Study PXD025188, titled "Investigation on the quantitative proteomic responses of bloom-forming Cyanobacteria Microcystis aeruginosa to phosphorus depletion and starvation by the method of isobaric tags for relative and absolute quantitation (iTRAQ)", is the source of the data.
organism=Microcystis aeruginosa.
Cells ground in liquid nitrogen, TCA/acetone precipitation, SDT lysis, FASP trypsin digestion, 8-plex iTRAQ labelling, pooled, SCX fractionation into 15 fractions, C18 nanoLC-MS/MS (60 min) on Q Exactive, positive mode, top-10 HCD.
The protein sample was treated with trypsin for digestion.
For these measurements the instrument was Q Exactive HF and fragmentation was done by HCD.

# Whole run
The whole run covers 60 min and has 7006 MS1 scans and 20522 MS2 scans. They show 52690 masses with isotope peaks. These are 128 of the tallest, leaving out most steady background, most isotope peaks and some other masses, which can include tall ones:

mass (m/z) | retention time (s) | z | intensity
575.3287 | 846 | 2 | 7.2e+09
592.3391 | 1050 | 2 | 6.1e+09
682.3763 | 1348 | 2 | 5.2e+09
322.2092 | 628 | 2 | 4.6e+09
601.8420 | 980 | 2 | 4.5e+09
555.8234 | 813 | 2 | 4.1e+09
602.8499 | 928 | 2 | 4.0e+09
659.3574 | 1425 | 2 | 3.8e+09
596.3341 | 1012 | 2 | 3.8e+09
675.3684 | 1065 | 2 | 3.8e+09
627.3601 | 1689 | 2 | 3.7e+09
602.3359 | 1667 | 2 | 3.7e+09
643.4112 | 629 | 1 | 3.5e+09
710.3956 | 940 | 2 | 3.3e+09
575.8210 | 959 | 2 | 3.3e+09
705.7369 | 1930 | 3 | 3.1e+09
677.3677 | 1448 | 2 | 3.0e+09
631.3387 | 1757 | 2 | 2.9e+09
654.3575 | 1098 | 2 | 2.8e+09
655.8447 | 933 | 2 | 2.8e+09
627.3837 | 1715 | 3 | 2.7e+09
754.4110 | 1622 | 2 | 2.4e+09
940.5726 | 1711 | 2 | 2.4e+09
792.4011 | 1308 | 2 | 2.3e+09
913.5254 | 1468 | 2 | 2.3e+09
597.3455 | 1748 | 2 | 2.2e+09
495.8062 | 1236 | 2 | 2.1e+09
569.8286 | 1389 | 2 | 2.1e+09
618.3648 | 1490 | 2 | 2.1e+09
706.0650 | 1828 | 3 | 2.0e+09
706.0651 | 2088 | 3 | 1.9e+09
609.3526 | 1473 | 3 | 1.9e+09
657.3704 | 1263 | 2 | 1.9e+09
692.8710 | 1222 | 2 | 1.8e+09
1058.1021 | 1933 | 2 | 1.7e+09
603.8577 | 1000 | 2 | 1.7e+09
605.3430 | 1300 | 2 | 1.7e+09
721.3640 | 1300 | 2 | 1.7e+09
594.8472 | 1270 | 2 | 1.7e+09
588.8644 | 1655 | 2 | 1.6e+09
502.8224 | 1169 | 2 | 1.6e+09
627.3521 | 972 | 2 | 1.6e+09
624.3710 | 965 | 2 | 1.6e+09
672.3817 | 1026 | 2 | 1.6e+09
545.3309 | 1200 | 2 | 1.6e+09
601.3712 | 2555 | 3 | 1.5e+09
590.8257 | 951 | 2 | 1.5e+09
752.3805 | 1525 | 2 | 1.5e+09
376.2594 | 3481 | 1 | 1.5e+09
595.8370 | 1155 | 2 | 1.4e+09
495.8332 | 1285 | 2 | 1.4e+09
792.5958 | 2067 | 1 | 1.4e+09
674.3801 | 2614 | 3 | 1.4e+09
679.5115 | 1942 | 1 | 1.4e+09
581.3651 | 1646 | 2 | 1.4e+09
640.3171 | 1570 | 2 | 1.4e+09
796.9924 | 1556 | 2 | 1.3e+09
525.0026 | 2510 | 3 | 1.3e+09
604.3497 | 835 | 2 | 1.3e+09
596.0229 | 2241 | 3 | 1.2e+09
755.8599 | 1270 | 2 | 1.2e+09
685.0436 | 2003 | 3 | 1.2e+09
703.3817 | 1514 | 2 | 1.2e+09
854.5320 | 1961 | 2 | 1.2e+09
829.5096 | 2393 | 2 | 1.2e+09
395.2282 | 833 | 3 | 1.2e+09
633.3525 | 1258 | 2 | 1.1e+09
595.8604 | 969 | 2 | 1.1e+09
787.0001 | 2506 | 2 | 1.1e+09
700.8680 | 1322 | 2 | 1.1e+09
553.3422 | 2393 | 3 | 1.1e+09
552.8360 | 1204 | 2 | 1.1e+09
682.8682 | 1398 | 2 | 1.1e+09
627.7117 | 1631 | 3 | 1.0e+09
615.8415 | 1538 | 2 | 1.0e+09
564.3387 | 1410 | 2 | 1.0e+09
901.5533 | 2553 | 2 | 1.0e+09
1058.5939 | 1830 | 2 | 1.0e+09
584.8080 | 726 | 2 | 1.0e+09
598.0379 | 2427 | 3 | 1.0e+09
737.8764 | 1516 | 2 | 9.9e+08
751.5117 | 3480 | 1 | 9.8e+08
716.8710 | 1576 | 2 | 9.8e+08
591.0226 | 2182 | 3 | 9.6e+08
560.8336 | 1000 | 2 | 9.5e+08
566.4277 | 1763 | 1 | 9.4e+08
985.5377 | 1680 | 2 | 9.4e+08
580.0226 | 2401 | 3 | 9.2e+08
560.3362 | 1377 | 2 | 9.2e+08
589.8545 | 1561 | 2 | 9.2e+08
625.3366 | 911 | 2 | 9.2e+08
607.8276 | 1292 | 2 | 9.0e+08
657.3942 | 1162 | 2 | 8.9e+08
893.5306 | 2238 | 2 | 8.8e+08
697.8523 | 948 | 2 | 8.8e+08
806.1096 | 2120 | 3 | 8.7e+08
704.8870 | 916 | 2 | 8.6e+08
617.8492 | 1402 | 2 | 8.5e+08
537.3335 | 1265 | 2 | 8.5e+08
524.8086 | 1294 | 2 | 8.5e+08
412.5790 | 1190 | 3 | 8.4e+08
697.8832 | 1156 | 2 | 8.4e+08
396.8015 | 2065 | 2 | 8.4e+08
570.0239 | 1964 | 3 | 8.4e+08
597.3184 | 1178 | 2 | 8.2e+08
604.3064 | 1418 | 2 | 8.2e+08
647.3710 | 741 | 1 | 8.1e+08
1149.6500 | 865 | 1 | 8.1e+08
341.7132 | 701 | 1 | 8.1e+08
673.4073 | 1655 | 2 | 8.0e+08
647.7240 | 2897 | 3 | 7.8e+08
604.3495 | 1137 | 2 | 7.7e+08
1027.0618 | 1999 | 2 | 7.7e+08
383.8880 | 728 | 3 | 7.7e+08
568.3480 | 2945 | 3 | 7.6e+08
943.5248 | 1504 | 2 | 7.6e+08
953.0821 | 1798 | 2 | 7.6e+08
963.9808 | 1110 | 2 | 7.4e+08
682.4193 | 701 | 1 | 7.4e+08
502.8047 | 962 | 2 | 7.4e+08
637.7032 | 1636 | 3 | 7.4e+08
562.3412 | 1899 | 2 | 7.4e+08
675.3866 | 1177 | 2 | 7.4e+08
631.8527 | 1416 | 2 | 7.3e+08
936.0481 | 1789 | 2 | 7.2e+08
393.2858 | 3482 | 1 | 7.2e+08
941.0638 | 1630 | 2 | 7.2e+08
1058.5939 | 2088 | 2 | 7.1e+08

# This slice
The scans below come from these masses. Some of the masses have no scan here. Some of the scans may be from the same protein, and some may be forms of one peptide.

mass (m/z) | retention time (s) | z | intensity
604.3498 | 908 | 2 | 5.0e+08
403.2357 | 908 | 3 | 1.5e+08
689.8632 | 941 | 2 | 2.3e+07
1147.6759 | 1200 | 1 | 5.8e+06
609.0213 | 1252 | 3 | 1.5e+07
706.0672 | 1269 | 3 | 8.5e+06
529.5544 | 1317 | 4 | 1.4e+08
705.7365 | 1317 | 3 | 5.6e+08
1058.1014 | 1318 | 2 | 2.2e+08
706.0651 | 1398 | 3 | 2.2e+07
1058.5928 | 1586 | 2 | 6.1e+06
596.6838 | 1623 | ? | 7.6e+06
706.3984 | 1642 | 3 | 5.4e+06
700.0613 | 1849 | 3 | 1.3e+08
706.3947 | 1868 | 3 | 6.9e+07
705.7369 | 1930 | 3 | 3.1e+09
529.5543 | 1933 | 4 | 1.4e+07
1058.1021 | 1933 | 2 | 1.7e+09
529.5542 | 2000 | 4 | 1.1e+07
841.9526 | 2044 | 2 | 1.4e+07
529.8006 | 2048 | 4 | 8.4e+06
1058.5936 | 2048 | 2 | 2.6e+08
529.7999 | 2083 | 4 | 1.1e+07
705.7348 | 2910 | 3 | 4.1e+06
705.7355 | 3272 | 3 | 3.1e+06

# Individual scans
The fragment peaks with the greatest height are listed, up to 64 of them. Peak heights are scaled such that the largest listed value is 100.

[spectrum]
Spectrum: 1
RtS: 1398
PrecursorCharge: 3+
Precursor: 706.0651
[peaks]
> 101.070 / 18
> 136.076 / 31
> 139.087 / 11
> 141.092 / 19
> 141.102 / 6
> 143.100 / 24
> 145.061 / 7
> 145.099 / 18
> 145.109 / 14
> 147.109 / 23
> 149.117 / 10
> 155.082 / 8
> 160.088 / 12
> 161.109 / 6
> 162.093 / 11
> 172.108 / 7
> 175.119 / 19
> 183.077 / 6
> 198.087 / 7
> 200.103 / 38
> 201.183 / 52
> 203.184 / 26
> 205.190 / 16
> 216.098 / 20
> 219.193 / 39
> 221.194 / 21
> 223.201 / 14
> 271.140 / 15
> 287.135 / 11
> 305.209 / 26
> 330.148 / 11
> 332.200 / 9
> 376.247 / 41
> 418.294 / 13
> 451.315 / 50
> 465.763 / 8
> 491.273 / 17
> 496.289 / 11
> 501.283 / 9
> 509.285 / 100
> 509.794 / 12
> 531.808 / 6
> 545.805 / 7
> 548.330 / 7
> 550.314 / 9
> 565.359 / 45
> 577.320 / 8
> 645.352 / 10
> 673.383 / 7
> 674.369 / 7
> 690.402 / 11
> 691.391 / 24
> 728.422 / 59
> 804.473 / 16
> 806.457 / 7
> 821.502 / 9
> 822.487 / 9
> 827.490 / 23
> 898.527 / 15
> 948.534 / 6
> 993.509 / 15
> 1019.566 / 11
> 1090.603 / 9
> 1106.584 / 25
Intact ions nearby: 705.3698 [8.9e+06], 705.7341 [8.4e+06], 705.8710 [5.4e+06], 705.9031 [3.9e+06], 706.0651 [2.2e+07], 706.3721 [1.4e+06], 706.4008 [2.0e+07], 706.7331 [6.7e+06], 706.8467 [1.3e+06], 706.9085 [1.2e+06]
Peptide call: (+304.21)-AN(+0.98)SLISGAAQAVYNK(+304.21) (prob. 0.98)
Assignments:
ion	m/z
imm Q	101.07
imm Y	136.08
int SGA-H2O	198.09
int GAA	200.10
int SGA	216.10
int AAQ	271.14
int SGAA	287.14
b1	376.25
y1	451.32
b2	491.27
y2-NH3	548.33
a3	550.31
y2	565.36
b4-H2O	673.38
b4-NH3	674.37
b4	691.39
y3	728.42
b5	804.47
y4	827.49
y5	898.53
b7	948.53
b8	1019.57
b9	1090.60

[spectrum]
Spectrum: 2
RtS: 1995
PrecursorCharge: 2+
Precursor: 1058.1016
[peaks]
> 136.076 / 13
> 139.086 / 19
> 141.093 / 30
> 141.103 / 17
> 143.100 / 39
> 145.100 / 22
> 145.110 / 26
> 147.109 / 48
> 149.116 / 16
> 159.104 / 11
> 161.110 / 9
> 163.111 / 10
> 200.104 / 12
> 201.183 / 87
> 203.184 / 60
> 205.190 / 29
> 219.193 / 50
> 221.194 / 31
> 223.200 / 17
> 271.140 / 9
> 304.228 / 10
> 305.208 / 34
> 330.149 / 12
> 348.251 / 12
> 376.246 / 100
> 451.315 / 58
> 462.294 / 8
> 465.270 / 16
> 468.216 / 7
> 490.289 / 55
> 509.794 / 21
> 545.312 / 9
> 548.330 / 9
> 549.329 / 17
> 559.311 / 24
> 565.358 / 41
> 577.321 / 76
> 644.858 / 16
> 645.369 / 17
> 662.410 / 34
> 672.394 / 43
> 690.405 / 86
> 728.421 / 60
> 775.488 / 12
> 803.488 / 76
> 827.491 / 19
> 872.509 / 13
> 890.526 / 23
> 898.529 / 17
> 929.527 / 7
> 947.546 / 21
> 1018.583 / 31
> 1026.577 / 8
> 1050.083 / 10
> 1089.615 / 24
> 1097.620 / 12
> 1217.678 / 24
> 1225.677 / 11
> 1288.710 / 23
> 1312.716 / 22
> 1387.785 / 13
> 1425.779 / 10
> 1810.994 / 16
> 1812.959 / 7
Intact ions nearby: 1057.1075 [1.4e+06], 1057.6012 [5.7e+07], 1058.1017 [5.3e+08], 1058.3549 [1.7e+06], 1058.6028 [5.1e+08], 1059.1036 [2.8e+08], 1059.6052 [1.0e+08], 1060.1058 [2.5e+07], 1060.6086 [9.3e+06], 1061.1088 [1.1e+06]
Against scan 1, this peptide measures about 0.98 Da lighter. Recurring here: scan 1's b1, y1, y2, y3, y4 and y5. Shifted by that mass: that scan's b2 to 490.29, b4 to 690.41, b5 to 803.49, b7 to 947.55, b8 to 1018.58.
Peptide call: (+304.21)-ANSLISGAAQAVYNK(+304.21) (prob. 0.99)
Assignments:
ion	m/z
imm Y	136.08
int AQ	200.10
int AAQ	271.14
cleaved tag	305.21
a1	348.25
b1	376.25
y1	451.32
a2	462.29
b2	490.29
y2-NH3	548.33
a3	549.33
b3-H2O	559.31
y2	565.36
b3	577.32
a4	662.41
b4-H2O	672.39
b4	690.41
y3	728.42
b5	803.49
y4	827.49
b6-H2O	872.51
b6	890.53
y5	898.53
b7-H2O	929.53
b7	947.55
b8	1018.58
y6	1026.58
b9	1089.62
y7	1097.62
b10	1217.68
y9	1225.68
b11	1288.71
y10	1312.72
b12	1387.79
y11	1425.78

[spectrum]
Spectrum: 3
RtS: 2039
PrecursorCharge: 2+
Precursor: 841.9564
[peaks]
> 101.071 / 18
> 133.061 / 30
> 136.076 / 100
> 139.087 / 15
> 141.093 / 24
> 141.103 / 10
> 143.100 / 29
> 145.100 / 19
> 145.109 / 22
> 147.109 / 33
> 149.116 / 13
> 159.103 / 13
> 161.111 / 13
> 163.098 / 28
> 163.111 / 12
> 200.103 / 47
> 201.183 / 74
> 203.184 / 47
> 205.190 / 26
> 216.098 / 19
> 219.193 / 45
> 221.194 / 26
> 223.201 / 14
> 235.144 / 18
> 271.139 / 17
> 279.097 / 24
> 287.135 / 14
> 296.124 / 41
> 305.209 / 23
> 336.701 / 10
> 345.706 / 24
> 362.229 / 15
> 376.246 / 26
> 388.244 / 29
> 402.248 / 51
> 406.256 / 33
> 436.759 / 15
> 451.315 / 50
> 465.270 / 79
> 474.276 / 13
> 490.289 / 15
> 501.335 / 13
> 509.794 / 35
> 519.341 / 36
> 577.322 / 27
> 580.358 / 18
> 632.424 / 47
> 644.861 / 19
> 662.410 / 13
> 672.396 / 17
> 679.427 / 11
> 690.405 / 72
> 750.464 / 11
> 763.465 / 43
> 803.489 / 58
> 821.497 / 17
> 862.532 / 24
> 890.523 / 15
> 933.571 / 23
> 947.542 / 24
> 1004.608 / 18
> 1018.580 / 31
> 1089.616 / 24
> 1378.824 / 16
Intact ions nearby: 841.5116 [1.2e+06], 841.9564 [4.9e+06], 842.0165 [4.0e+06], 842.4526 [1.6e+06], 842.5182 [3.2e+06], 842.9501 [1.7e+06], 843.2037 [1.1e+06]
Compared with scan 2, the neutral mass is about 432.29 Da lighter. The peaks in common include that scan's b2, b3, b4, b5, b6, b7, b8 and b9. Moved by the same mass: that scan's y3 to 296.12 (y2 here).
Peptide call: (+304.21)-ANSLISGAAQAVYN (prob. 0.99)
Assignments:
ion	m/z
imm Q	101.07
y1	133.06
imm Y	136.08
int GAA	200.10
int SGA	216.10
int AAQ	271.14
y2-NH3	279.10
int SGAA	287.14
y2	296.12
b1	376.25
b2	490.29
b3	577.32
a4	662.41
b4-H2O	672.40
b4	690.41
b5	803.49
a6	862.53
b6	890.52
b7	947.54
b8	1018.58
b9	1089.62

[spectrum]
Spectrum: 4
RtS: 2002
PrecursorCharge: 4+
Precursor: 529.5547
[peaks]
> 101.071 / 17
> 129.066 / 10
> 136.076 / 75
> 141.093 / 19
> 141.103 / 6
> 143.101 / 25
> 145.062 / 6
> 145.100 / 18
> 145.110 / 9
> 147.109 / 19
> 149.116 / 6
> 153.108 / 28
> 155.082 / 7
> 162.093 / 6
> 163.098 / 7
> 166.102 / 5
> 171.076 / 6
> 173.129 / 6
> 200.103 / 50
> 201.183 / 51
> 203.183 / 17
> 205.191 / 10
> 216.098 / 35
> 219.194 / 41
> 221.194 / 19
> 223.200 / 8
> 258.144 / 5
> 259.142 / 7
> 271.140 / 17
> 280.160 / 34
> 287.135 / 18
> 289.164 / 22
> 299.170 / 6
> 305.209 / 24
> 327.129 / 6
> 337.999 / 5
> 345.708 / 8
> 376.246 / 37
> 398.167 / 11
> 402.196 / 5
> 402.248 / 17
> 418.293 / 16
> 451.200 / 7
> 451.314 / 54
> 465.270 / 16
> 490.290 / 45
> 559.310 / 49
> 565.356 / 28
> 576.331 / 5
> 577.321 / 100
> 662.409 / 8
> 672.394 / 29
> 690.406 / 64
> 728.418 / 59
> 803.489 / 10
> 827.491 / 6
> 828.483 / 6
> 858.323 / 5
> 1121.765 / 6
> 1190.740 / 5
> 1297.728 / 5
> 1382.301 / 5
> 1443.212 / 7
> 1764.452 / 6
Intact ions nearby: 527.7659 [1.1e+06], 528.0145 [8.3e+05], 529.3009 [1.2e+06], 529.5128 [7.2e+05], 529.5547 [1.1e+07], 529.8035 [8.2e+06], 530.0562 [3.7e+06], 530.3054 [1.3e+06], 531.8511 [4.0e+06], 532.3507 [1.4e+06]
Same neutral mass as scan 2, in a different charge state and at about the same time. Shared peaks include scan 2's b2, b3, b4, b5, y1, y2, y3 and y4.
Peptide call: (+304.21)-ANSLISGAAQAVYNK(+304.21) (prob. 0.99)
Assignments:
ion	m/z
imm Q	101.07
int GA	129.07
imm Y	136.08
int SG	145.06
int AQ	200.10
int SGA	216.10
int ISG	258.14
int AAQ	271.14
int SGAA	287.14
int QAV	299.17
cleaved tag	305.21
b1	376.25
y1	451.31
b2	490.29
b3-H2O	559.31
y2	565.36
b3	577.32
a4	662.41
b4-H2O	672.39
b4	690.41
y3	728.42
b5	803.49
y4	827.49

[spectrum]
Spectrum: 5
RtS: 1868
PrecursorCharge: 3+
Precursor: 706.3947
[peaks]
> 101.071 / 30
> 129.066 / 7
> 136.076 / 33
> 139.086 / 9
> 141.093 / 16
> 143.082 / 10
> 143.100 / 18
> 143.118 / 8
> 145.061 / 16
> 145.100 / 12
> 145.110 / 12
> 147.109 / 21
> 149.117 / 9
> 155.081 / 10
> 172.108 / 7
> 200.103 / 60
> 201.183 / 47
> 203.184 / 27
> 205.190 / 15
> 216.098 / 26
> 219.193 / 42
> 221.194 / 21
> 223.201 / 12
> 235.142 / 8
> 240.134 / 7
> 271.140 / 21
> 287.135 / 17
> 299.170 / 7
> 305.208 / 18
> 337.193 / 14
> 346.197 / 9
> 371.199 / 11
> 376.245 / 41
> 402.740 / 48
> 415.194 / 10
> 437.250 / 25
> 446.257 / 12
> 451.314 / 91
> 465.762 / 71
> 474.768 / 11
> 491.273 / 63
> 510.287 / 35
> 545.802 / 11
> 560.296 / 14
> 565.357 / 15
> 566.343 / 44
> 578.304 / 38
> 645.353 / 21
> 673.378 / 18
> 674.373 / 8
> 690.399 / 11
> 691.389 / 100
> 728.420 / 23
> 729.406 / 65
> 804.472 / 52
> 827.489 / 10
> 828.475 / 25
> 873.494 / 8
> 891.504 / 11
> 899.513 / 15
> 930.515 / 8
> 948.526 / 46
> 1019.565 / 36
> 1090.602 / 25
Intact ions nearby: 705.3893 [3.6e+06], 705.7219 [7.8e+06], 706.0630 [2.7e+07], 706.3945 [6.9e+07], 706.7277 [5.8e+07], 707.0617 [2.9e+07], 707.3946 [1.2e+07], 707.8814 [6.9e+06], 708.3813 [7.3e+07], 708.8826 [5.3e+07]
Compared with scan 1, the neutral mass is about 0.99 Da heavier. Recurring here: scan 1's b1, b2, b4, b5, b7, b8, b9 and y1. Shifted by that mass: that scan's y2 to 566.34, y3 to 729.41, y4 to 828.48, y5 to 899.51.
Peptide call: (+304.21)-AN(+0.98)SLISGAAQAVYN(+0.98)K(+304.21) (prob. 0.99)
Assignments:
ion	m/z
imm Q	101.07
int GA	129.07
imm Y	136.08
int AA	143.08
int SG	145.06
int AQ-CO	172.11
int AQ	200.10
int SGA	216.10
int AAQ	271.14
int SGAA	287.14
int QAV	299.17
b1	376.25
y1	451.31
b2	491.27
b3-H2O	560.30
y2	566.34
b3	578.30
b4-H2O	673.38
b4-NH3	674.37
b4	691.39
y3	729.41
b5	804.47
y4	828.48
b6-H2O	873.49
b6	891.50
y5	899.51
b7-H2O	930.52
b7	948.53
b8	1019.57
b9	1090.60

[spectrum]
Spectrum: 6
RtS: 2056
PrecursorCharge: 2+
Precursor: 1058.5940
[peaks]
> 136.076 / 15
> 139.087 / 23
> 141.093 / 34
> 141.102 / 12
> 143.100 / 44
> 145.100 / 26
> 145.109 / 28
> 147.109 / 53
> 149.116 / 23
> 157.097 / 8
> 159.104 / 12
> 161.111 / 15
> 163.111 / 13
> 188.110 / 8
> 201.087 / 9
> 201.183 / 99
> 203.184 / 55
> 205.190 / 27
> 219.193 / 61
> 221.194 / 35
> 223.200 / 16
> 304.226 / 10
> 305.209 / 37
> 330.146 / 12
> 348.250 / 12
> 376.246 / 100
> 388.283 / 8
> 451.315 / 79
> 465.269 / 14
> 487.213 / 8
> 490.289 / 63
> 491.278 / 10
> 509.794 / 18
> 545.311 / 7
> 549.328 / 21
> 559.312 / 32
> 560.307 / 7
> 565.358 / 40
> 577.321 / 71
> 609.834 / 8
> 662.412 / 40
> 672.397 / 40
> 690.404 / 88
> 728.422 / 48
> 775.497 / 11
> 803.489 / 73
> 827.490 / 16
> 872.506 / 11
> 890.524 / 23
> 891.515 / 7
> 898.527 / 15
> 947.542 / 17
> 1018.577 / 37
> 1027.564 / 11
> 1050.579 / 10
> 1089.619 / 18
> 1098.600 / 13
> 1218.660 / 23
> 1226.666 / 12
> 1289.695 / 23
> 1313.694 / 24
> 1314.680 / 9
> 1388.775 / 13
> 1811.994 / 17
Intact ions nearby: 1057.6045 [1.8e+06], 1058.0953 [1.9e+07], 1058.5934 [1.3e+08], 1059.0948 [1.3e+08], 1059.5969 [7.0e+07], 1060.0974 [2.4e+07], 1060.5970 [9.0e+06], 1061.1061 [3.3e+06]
The same neutral mass as scan 1, in a different charge state, but 11 min later. A modification may sit on another residue here, which would move the fragments between the two sites. The peaks in common include that scan's b1, y1, y2, y3, y4 and y5.
Peptide call: (+304.21)-ANSLISGAAQ(+0.98)AVYNK(+304.21) (prob. 0.99)
Assignments:
ion	m/z
imm Y	136.08
int AQ(+0.98)	201.09
cleaved tag	305.21
a1	348.25
b1	376.25
y1	451.32
b2	490.29
a3	549.33
b3-H2O	559.31
y2	565.36
b3	577.32
a4	662.41
b4-H2O	672.40
b4	690.40
y3	728.42
a5	775.50
b5	803.49
y4	827.49
b6-H2O	872.51
b6	890.52
y5	898.53
b7	947.54
b8	1018.58
y6	1027.56
b9	1089.62
y7	1098.60
b10	1218.66
y9	1226.67
b11	1289.70
y10	1313.69
b12	1388.78

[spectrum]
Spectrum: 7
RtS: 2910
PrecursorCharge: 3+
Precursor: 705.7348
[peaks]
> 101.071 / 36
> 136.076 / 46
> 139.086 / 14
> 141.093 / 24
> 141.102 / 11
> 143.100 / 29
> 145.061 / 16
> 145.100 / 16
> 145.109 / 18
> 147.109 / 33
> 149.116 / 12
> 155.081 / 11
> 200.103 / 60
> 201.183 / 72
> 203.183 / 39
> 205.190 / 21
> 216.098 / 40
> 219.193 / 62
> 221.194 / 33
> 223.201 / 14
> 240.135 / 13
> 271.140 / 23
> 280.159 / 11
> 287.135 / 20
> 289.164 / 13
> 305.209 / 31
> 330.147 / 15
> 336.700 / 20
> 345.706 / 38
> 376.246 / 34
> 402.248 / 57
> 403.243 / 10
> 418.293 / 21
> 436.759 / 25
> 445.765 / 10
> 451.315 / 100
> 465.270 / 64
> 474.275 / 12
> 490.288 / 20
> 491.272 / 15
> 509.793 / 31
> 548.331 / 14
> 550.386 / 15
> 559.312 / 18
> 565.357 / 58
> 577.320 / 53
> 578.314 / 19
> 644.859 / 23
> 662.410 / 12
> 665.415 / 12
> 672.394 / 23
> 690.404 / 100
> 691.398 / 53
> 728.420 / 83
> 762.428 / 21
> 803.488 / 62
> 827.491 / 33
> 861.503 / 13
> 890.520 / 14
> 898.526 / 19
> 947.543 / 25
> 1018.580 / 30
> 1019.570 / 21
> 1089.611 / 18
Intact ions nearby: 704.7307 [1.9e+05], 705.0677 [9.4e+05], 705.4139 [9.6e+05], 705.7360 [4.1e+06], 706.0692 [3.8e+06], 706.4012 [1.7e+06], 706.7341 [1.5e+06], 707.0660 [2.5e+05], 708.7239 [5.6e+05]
The same neutral mass as scan 2, in a different charge state, but 15 min later. The peaks in common include scan 2's b7, b8, b9, y1, y2, y3, y4 and y5.
Peptide call: (+304.21)-ANSLISGAAQAVYNK(+304.21) (prob. 0.99)
Assignments:
ion	m/z
imm Q	101.07
imm Y	136.08
int GAA	200.10
int SGA	216.10
int AAQ	271.14
int SGAA	287.14
cleaved tag	305.21
b1	376.25
y1	451.32
b2	490.29
y2-NH3	548.33
b3-H2O	559.31
y2	565.36
b3	577.32
a4	662.41
b4-H2O	672.39
b4	690.40
y3	728.42
b5	803.49
y4	827.49
b6	890.52
y5	898.53
b7	947.54
b8	1018.58
b9	1089.61

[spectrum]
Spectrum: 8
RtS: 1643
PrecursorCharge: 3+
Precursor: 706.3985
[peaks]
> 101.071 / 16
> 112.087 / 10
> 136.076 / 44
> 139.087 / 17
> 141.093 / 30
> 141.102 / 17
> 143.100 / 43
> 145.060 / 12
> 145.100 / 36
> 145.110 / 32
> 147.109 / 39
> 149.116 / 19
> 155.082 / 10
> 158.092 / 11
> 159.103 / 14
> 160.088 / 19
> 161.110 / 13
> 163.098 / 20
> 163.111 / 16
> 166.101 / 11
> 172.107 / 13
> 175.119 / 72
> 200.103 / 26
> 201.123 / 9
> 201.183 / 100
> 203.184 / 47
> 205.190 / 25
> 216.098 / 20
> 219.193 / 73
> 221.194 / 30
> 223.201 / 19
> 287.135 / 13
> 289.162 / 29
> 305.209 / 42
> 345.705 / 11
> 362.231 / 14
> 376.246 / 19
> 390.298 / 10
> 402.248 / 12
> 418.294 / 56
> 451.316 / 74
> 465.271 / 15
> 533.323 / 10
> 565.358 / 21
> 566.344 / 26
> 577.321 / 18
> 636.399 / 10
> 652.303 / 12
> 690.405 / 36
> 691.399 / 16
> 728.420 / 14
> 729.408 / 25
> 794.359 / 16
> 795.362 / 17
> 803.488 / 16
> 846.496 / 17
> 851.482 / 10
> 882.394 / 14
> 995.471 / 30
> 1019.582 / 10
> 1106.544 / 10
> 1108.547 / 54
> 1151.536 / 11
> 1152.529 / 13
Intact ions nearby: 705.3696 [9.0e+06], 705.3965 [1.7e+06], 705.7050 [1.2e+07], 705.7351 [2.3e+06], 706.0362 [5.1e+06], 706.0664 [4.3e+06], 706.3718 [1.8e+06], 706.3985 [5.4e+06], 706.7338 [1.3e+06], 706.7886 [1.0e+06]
Peptide call: (+304.21)-ANSLISGAAQAVYN(+0.98)K(+304.21) isolated at M+1 (prob. 0.50) or (+304.21)-ANSLISGAAQ(+0.98)AVYNK(+304.21) isolated at M+1 (prob. 0.40)
Assignments (first sequence):
ion	m/z
imm Q	101.07
imm Y	136.08
cleaved tag	305.21
b1	376.25
y1	451.32
y2	566.34
b3	577.32
b4	690.41
y3	729.41
b5	803.49

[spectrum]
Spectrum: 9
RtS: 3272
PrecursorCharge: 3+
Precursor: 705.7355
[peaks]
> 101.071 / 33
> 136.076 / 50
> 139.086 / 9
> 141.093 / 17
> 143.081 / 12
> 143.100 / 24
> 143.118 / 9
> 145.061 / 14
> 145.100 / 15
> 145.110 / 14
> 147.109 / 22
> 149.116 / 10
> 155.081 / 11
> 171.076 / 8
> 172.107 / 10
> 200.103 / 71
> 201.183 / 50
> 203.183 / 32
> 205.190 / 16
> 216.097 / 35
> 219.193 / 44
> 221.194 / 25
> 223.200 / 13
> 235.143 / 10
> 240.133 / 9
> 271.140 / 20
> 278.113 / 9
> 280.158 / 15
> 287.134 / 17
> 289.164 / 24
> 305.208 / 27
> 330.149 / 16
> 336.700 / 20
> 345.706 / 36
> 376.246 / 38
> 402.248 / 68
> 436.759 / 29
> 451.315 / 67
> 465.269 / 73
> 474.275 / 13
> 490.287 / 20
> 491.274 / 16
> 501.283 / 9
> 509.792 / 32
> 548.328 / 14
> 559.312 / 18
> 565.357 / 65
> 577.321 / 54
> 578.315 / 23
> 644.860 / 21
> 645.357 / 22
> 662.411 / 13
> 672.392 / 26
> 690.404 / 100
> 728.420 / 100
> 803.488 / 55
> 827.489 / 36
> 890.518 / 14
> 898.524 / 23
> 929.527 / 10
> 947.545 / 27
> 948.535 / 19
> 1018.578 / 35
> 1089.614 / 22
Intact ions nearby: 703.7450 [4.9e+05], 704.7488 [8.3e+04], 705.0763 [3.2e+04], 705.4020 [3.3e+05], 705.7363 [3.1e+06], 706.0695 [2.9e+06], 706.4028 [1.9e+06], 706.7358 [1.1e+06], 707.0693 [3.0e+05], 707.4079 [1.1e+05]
The same precursor as scan 7, but 6 min later. Recurring here: scan 7's b7, b8, b9, y1, y2, y3, y4 and y5.
Peptide call: (+304.21)-ANSLISGAAQAVYNK(+304.21) (prob. 0.99)
Assignments:
ion	m/z
imm Q	101.07
imm Y	136.08
int AA	143.08
int SG	145.06
int AQ-CO	172.11
int AQ	200.10
int SGA	216.10
int AAQ	271.14
int YN	278.11
int SGAA	287.13
cleaved tag	305.21
b1	376.25
y1	451.32
b2	490.29
y2-NH3	548.33
b3-H2O	559.31
y2	565.36
b3	577.32
a4	662.41
b4-H2O	672.39
b4	690.40
y3	728.42
b5	803.49
y4	827.49
b6	890.52
y5	898.52
b7-H2O	929.53
b7	947.55
b8	1018.58
b9	1089.61

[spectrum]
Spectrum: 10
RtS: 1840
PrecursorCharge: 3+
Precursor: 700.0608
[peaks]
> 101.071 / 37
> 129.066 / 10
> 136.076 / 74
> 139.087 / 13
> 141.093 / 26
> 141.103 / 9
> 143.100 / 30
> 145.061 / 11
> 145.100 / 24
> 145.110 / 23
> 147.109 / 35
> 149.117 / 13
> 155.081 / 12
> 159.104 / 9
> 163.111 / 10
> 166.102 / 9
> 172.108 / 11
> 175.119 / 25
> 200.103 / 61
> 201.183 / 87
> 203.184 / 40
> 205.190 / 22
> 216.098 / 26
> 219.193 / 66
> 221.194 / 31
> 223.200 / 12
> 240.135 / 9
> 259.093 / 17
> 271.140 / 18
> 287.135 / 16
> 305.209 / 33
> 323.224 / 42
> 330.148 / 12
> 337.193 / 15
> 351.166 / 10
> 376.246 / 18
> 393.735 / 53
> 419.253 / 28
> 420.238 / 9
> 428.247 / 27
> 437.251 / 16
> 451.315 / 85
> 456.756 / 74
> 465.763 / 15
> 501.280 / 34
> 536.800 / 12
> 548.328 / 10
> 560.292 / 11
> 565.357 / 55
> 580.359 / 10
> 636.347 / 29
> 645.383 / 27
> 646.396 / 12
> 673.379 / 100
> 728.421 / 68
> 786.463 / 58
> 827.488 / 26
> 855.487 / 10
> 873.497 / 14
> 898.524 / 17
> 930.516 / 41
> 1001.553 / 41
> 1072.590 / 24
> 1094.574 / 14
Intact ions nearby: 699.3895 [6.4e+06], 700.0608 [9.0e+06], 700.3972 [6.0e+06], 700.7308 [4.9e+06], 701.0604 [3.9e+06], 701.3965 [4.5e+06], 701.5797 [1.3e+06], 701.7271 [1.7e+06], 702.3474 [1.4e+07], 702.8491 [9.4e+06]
Against scan 7, the neutral mass is about 17.02 Da lighter. Recurring here: that scan's b1, y1, y2, y3, y4 and y5. Shifted by that mass: that scan's b3 to 560.29, b4 to 673.38, b5 to 786.46, b6 to 873.50, b7 to 930.52.
Peptide call: (+304.21)-AN(-17.03)SLISGAAQAVYNK(+304.21) (prob. 0.70) or none of these (prob. 0.30)
Assignments:
ion	m/z
imm Q	101.07
imm Y	136.08
int GAA	200.10
int SGA	216.10
int AAQ	271.14
int SGAA	287.14
cleaved tag	305.21
b1	376.25
y1	451.32
y2-NH3	548.33
b3	560.29
y2	565.36
a4	645.38
b4	673.38
y3	728.42
b5	786.46
y4	827.49
b6-H2O	855.49
b6	873.50
y5	898.52
b7	930.52
b8	1001.55
b9	1072.59

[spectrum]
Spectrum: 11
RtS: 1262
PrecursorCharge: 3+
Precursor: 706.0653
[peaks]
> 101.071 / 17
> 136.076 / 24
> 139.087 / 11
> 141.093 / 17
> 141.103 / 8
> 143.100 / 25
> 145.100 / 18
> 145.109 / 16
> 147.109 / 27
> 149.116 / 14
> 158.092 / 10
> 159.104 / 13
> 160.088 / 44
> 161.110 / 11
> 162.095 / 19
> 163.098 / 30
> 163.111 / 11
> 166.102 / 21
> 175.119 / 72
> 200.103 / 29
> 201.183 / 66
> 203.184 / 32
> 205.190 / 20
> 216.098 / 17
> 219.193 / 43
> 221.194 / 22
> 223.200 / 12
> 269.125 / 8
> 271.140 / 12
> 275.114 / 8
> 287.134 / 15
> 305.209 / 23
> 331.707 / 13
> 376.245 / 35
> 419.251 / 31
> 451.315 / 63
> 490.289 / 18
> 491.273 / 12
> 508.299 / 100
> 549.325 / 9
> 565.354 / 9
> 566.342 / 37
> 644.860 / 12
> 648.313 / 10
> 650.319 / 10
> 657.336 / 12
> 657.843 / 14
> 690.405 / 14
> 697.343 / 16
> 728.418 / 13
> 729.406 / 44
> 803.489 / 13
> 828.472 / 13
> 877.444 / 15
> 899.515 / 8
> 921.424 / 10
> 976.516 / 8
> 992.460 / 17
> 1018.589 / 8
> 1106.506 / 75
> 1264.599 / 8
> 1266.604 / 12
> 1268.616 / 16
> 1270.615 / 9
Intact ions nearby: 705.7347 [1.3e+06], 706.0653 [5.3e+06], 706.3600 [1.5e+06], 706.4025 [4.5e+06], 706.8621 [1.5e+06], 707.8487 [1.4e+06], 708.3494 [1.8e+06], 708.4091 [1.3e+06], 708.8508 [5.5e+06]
Same neutral mass as scan 6, at another charge, but 13 min earlier. A modification may sit on another residue here, which would move the fragments between the two sites. Shared peaks include scan 6's b1, b2, b4, b5 and y1.
Peptide call: (+304.21)-ANSLISGAAQAVYN(+0.98)K(+304.21) (prob. 0.99)
Assignments:
ion	m/z
imm Q	101.07
imm Y	136.08
int GAA	200.10
int SGA	216.10
int AAQ	271.14
int SGAA	287.13
cleaved tag	305.21
b1	376.25
y1	451.32
b2	490.29
a3	549.33
y2	566.34
b4	690.41
y3	729.41
b5	803.49
y4	828.47
y5	899.52

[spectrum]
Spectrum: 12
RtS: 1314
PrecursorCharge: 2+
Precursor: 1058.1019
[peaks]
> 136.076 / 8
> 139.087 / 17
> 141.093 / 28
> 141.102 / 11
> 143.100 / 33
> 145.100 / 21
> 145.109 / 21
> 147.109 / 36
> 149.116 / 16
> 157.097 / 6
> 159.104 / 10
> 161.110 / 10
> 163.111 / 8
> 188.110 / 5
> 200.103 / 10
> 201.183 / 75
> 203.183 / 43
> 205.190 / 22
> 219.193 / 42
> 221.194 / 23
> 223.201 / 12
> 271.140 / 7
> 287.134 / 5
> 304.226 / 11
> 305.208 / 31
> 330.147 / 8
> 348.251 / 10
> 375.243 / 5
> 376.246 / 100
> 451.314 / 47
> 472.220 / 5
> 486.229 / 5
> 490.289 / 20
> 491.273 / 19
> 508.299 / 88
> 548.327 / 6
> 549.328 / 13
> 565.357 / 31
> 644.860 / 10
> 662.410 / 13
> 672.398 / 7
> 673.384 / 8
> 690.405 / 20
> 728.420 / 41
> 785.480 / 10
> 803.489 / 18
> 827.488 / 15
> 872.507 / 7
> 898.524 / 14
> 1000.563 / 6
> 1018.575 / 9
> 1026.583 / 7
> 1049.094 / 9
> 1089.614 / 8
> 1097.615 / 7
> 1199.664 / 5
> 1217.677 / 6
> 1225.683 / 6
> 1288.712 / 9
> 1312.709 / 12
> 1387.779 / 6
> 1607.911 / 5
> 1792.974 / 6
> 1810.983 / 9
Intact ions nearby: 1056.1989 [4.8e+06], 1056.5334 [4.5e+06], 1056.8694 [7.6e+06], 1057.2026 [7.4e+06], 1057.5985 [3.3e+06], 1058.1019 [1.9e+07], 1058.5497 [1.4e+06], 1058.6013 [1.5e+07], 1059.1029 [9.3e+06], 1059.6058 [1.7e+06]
The same neutral mass as scan 4, at another charge, but 11 min earlier. Recurring here: that scan's b1, b2, b4, b5, y1, y2, y3 and y4.
Peptide call: (+304.21)-ANSLISGAAQAVYNK(+304.21) (prob. 0.99)
Assignments:
ion	m/z
imm Y	136.08
int AQ	200.10
int AAQ	271.14
int SGAA	287.13
cleaved tag	305.21
a1	348.25
b1	376.25
y1	451.31
b2	490.29
y2-NH3	548.33
a3	549.33
y2	565.36
a4	662.41
b4-H2O	672.40
b4-NH3	673.38
b4	690.41
y3	728.42
b5-H2O	785.48
b5	803.49
y4	827.49
b6-H2O	872.51
y5	898.52
b8-H2O	1000.56
b8	1018.58
y6	1026.58
p-H2O²⁺	1049.09
b9	1089.61
y7	1097.62
b10-H2O	1199.66
b10	1217.68
y9	1225.68
b11	1288.71
y10	1312.71
b12	1387.78

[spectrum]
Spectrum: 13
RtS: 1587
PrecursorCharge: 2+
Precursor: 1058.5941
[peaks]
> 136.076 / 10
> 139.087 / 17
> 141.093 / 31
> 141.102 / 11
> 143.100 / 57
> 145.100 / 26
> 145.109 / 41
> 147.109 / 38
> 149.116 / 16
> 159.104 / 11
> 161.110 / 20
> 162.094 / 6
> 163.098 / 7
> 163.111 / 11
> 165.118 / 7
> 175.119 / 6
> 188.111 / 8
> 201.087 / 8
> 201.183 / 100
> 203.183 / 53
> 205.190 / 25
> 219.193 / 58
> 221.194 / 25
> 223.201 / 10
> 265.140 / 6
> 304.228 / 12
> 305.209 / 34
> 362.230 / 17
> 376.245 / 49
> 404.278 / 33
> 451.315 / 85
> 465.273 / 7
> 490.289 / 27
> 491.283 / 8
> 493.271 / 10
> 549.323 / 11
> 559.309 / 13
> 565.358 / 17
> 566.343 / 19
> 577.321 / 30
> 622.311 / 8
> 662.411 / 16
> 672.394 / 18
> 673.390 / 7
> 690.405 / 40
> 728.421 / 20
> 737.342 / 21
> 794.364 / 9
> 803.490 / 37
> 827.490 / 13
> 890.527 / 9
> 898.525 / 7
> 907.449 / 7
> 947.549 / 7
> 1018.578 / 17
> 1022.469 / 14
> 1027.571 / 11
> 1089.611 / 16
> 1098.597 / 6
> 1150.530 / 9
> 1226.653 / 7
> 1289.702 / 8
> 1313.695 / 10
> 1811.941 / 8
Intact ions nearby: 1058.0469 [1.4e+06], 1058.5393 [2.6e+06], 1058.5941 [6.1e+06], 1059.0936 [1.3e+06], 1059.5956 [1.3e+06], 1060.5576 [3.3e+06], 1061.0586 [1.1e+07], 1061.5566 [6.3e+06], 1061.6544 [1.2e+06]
The same neutral mass as scan 1, at another charge, but 3 min later. A modification may sit on another residue here, which would move the fragments between the two sites. The peaks in common include that scan's b1, y1, y2, y3, y4 and y5.
Peptide call: (+304.21)-ANSLISGAAQ(+0.98)AVYNK(+304.21) (prob. 0.99)
Assignments:
ion	m/z
imm Y	136.08
cleaved tag	305.21
b1	376.25
y1	451.32
b2	490.29
a3	549.32
b3-H2O	559.31
y2	565.36
b3	577.32
a4	662.41
b4-H2O	672.39
b4	690.41
y3	728.42
b5	803.49
y4	827.49
b6	890.53
y5	898.53
b7	947.55
b8	1018.58
y6	1027.57
b9	1089.61
y7	1098.60
y9	1226.65
b11	1289.70
y10	1313.70

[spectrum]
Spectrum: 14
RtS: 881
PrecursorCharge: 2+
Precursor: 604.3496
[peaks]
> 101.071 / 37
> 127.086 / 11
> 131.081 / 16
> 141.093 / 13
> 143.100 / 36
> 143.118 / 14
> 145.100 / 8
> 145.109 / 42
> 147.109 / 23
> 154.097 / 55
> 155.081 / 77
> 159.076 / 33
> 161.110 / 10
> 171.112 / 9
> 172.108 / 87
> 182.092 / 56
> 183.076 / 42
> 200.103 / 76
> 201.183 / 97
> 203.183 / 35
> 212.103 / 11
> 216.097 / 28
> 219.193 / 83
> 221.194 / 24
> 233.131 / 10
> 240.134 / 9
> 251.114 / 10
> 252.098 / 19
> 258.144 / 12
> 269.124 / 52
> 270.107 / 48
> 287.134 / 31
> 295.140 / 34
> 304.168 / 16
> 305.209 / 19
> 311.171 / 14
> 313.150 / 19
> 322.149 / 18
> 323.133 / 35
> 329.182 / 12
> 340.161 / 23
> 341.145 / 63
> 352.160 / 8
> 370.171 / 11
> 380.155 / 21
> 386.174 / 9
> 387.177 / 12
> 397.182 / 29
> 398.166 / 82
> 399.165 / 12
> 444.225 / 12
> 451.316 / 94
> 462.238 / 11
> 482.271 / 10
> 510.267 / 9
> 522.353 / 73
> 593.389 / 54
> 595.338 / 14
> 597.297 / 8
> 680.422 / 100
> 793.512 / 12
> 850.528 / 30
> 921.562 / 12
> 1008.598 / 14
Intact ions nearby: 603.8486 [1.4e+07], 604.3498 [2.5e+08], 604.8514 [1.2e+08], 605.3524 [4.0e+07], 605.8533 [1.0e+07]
Peptide call: QASAGLSAAK(+304.21) (prob. 0.99)
Assignments:
ion	m/z
a1	101.07
int AS-CO	131.08
int GL-CO	143.12
int AS	159.08
int GL	171.11
a2	172.11
b2-H2O	182.09
b2-NH3	183.08
b2	200.10
int SAG	216.10
int GLS-H2O	240.13
int GLS	258.14
b3-H2O	269.12
b3-NH3	270.11
b3	287.13
int SAGL	329.18
b4-H2O	340.16
b4-NH3	341.15
b5-H2O	397.18
b5-NH3	398.17
y1	451.32
b6-H2O	510.27
y2	522.35
y3	593.39
p-H2O²⁺	595.34
b7-H2O	597.30
y4	680.42
y5	793.51
y6	850.53
y7	921.56
y8	1008.60

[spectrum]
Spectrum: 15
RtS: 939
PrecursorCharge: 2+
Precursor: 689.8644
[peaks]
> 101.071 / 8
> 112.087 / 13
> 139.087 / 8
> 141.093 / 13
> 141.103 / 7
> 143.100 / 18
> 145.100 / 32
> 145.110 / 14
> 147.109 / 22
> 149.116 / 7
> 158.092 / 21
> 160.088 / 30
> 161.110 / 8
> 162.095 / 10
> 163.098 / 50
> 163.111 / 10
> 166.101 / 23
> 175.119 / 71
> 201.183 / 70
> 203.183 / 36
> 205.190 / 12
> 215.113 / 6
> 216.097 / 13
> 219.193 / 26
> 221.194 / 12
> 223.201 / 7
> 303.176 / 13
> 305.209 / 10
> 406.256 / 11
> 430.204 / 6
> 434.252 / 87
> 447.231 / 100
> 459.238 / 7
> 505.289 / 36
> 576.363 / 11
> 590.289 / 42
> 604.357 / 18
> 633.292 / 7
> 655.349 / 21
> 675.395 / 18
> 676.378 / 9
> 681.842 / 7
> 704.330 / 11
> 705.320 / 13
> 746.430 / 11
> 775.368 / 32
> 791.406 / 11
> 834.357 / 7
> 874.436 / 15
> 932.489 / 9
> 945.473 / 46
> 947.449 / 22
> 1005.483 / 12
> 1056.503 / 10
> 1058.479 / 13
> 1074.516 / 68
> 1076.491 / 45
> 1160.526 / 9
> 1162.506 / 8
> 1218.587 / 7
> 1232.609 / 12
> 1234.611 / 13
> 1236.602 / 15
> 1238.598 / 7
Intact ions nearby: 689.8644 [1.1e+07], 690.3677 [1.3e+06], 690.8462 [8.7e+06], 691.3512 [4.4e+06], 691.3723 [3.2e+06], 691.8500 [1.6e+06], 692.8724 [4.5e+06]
Peptide call: (+304.21)-EAVAAADSQGR (prob. 0.99)
Assignments:
ion	m/z
imm Q	101.07
imm R-NH3	112.09
y1-NH3	158.09
y1	175.12
y2-NH3	215.11
cleaved tag	305.21
a1	406.26
y4-NH3	430.20
b1	434.25
y4	447.23
b2	505.29
a3	576.36
b3	604.36
y6	633.29
b4	675.40
y7	704.33
b5	746.43
y8	775.37
y9	874.44
b7	932.49
y10	945.47

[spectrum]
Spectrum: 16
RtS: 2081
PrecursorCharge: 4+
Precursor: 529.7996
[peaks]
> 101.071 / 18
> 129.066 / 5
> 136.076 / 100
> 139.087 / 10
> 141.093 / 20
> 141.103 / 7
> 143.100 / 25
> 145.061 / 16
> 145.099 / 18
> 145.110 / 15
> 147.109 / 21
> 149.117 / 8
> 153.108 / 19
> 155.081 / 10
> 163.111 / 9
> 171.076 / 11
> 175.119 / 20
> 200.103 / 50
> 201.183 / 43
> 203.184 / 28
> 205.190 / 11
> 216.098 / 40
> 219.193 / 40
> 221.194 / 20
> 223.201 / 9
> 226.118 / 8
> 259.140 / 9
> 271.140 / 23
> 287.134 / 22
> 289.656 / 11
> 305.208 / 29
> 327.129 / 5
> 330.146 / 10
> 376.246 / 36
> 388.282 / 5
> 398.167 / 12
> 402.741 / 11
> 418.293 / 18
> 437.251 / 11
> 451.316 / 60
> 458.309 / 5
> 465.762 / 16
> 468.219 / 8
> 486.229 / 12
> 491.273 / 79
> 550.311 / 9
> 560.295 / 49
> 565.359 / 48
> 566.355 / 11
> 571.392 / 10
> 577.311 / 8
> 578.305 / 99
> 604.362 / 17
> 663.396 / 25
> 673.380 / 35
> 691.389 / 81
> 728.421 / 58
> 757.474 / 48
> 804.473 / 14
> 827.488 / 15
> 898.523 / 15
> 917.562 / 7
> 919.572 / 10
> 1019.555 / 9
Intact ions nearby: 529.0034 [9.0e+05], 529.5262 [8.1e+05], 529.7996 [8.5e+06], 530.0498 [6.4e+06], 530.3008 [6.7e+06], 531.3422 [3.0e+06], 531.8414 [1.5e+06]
Same neutral mass as scan 6, in a different charge state and at about the same time. A modification may sit on another residue here, which would move the fragments between the two sites. The peaks in common include scan 6's b1, y1, y2, y3, y4 and y5.
Peptide call: (+304.21)-AN(+0.98)SLISGAAQAVYNK(+304.21) (prob. 0.99)
Assignments:
ion	m/z
imm Q	101.07
int GA	129.07
imm Y	136.08
int SG	145.06
int AQ	200.10
int SGA	216.10
int AAQ	271.14
int SGAA	287.13
cleaved tag	305.21
b1	376.25
y1	451.32
b2	491.27
a3	550.31
b3-H2O	560.30
y2	565.36
b3	578.31
a4	663.40
b4-H2O	673.38
b4	691.39
y3	728.42
b5	804.47
y4	827.49
y5	898.52
b8	1019.56

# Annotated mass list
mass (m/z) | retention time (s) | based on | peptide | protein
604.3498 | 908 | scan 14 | QASAGLSAAK(+304.21) | cpcA1
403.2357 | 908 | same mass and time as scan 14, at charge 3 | QASAGLSAAK(+304.21) | cpcA1
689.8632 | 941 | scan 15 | (+304.21)-EAVAAADSQGR | cpcA1
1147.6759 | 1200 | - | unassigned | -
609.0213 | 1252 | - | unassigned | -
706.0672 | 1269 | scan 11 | (+304.21)-ANSLISGAAQAVYN(+0.98)K(+304.21) | cpcA1
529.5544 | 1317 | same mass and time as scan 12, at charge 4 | (+304.21)-ANSLISGAAQAVYNK(+304.21) | cpcA1
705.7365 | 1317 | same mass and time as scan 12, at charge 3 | (+304.21)-ANSLISGAAQAVYNK(+304.21) | cpcA1
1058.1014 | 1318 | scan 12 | (+304.21)-ANSLISGAAQAVYNK(+304.21) | cpcA1
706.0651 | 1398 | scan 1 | (+304.21)-AN(+0.98)SLISGAAQAVYNK(+304.21) | cpcA1
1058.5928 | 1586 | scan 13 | (+304.21)-ANSLISGAAQ(+0.98)AVYNK(+304.21) | cpcA1
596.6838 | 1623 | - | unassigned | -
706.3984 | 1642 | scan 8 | (+304.21)-ANSLISGAAQAVYN(+0.98)K(+304.21) isolated at M+1 (uncertain) | cpcA1
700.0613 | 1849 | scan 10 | (+304.21)-AN(-17.03)SLISGAAQAVYNK(+304.21) (uncertain) | cpcA1, if the peptide is right
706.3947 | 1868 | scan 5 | (+304.21)-AN(+0.98)SLISGAAQAVYN(+0.98)K(+304.21) | cpcA1
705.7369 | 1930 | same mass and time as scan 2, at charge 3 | (+304.21)-ANSLISGAAQAVYNK(+304.21) | cpcA1
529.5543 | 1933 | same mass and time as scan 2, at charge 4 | (+304.21)-ANSLISGAAQAVYNK(+304.21) | cpcA1
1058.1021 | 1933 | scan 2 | (+304.21)-ANSLISGAAQAVYNK(+304.21) | cpcA1
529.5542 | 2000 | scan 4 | (+304.21)-ANSLISGAAQAVYNK(+304.21) | cpcA1
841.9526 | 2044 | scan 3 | (+304.21)-ANSLISGAAQAVYN | cpcA1
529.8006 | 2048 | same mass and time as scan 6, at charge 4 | (+304.21)-ANSLISGAAQ(+0.98)AVYNK(+304.21) | cpcA1
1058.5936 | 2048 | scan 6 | (+304.21)-ANSLISGAAQ(+0.98)AVYNK(+304.21) | cpcA1
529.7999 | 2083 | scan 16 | (+304.21)-AN(+0.98)SLISGAAQAVYNK(+304.21) | cpcA1
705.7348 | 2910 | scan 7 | (+304.21)-ANSLISGAAQAVYNK(+304.21) | cpcA1
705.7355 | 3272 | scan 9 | (+304.21)-ANSLISGAAQAVYNK(+304.21) | cpcA1

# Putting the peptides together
- Scans 1, 2, 3, 4, 5, 6, 7, 8, 9, 11, 12, 13, 14, 15 and 16: 4 peptides of Phycocyanin alpha subunit (cpcA1, B0JHB6). These scans cover residues 7-17, 33-42 and 48-62 of its 162 residues. Scan 10 may belong here too.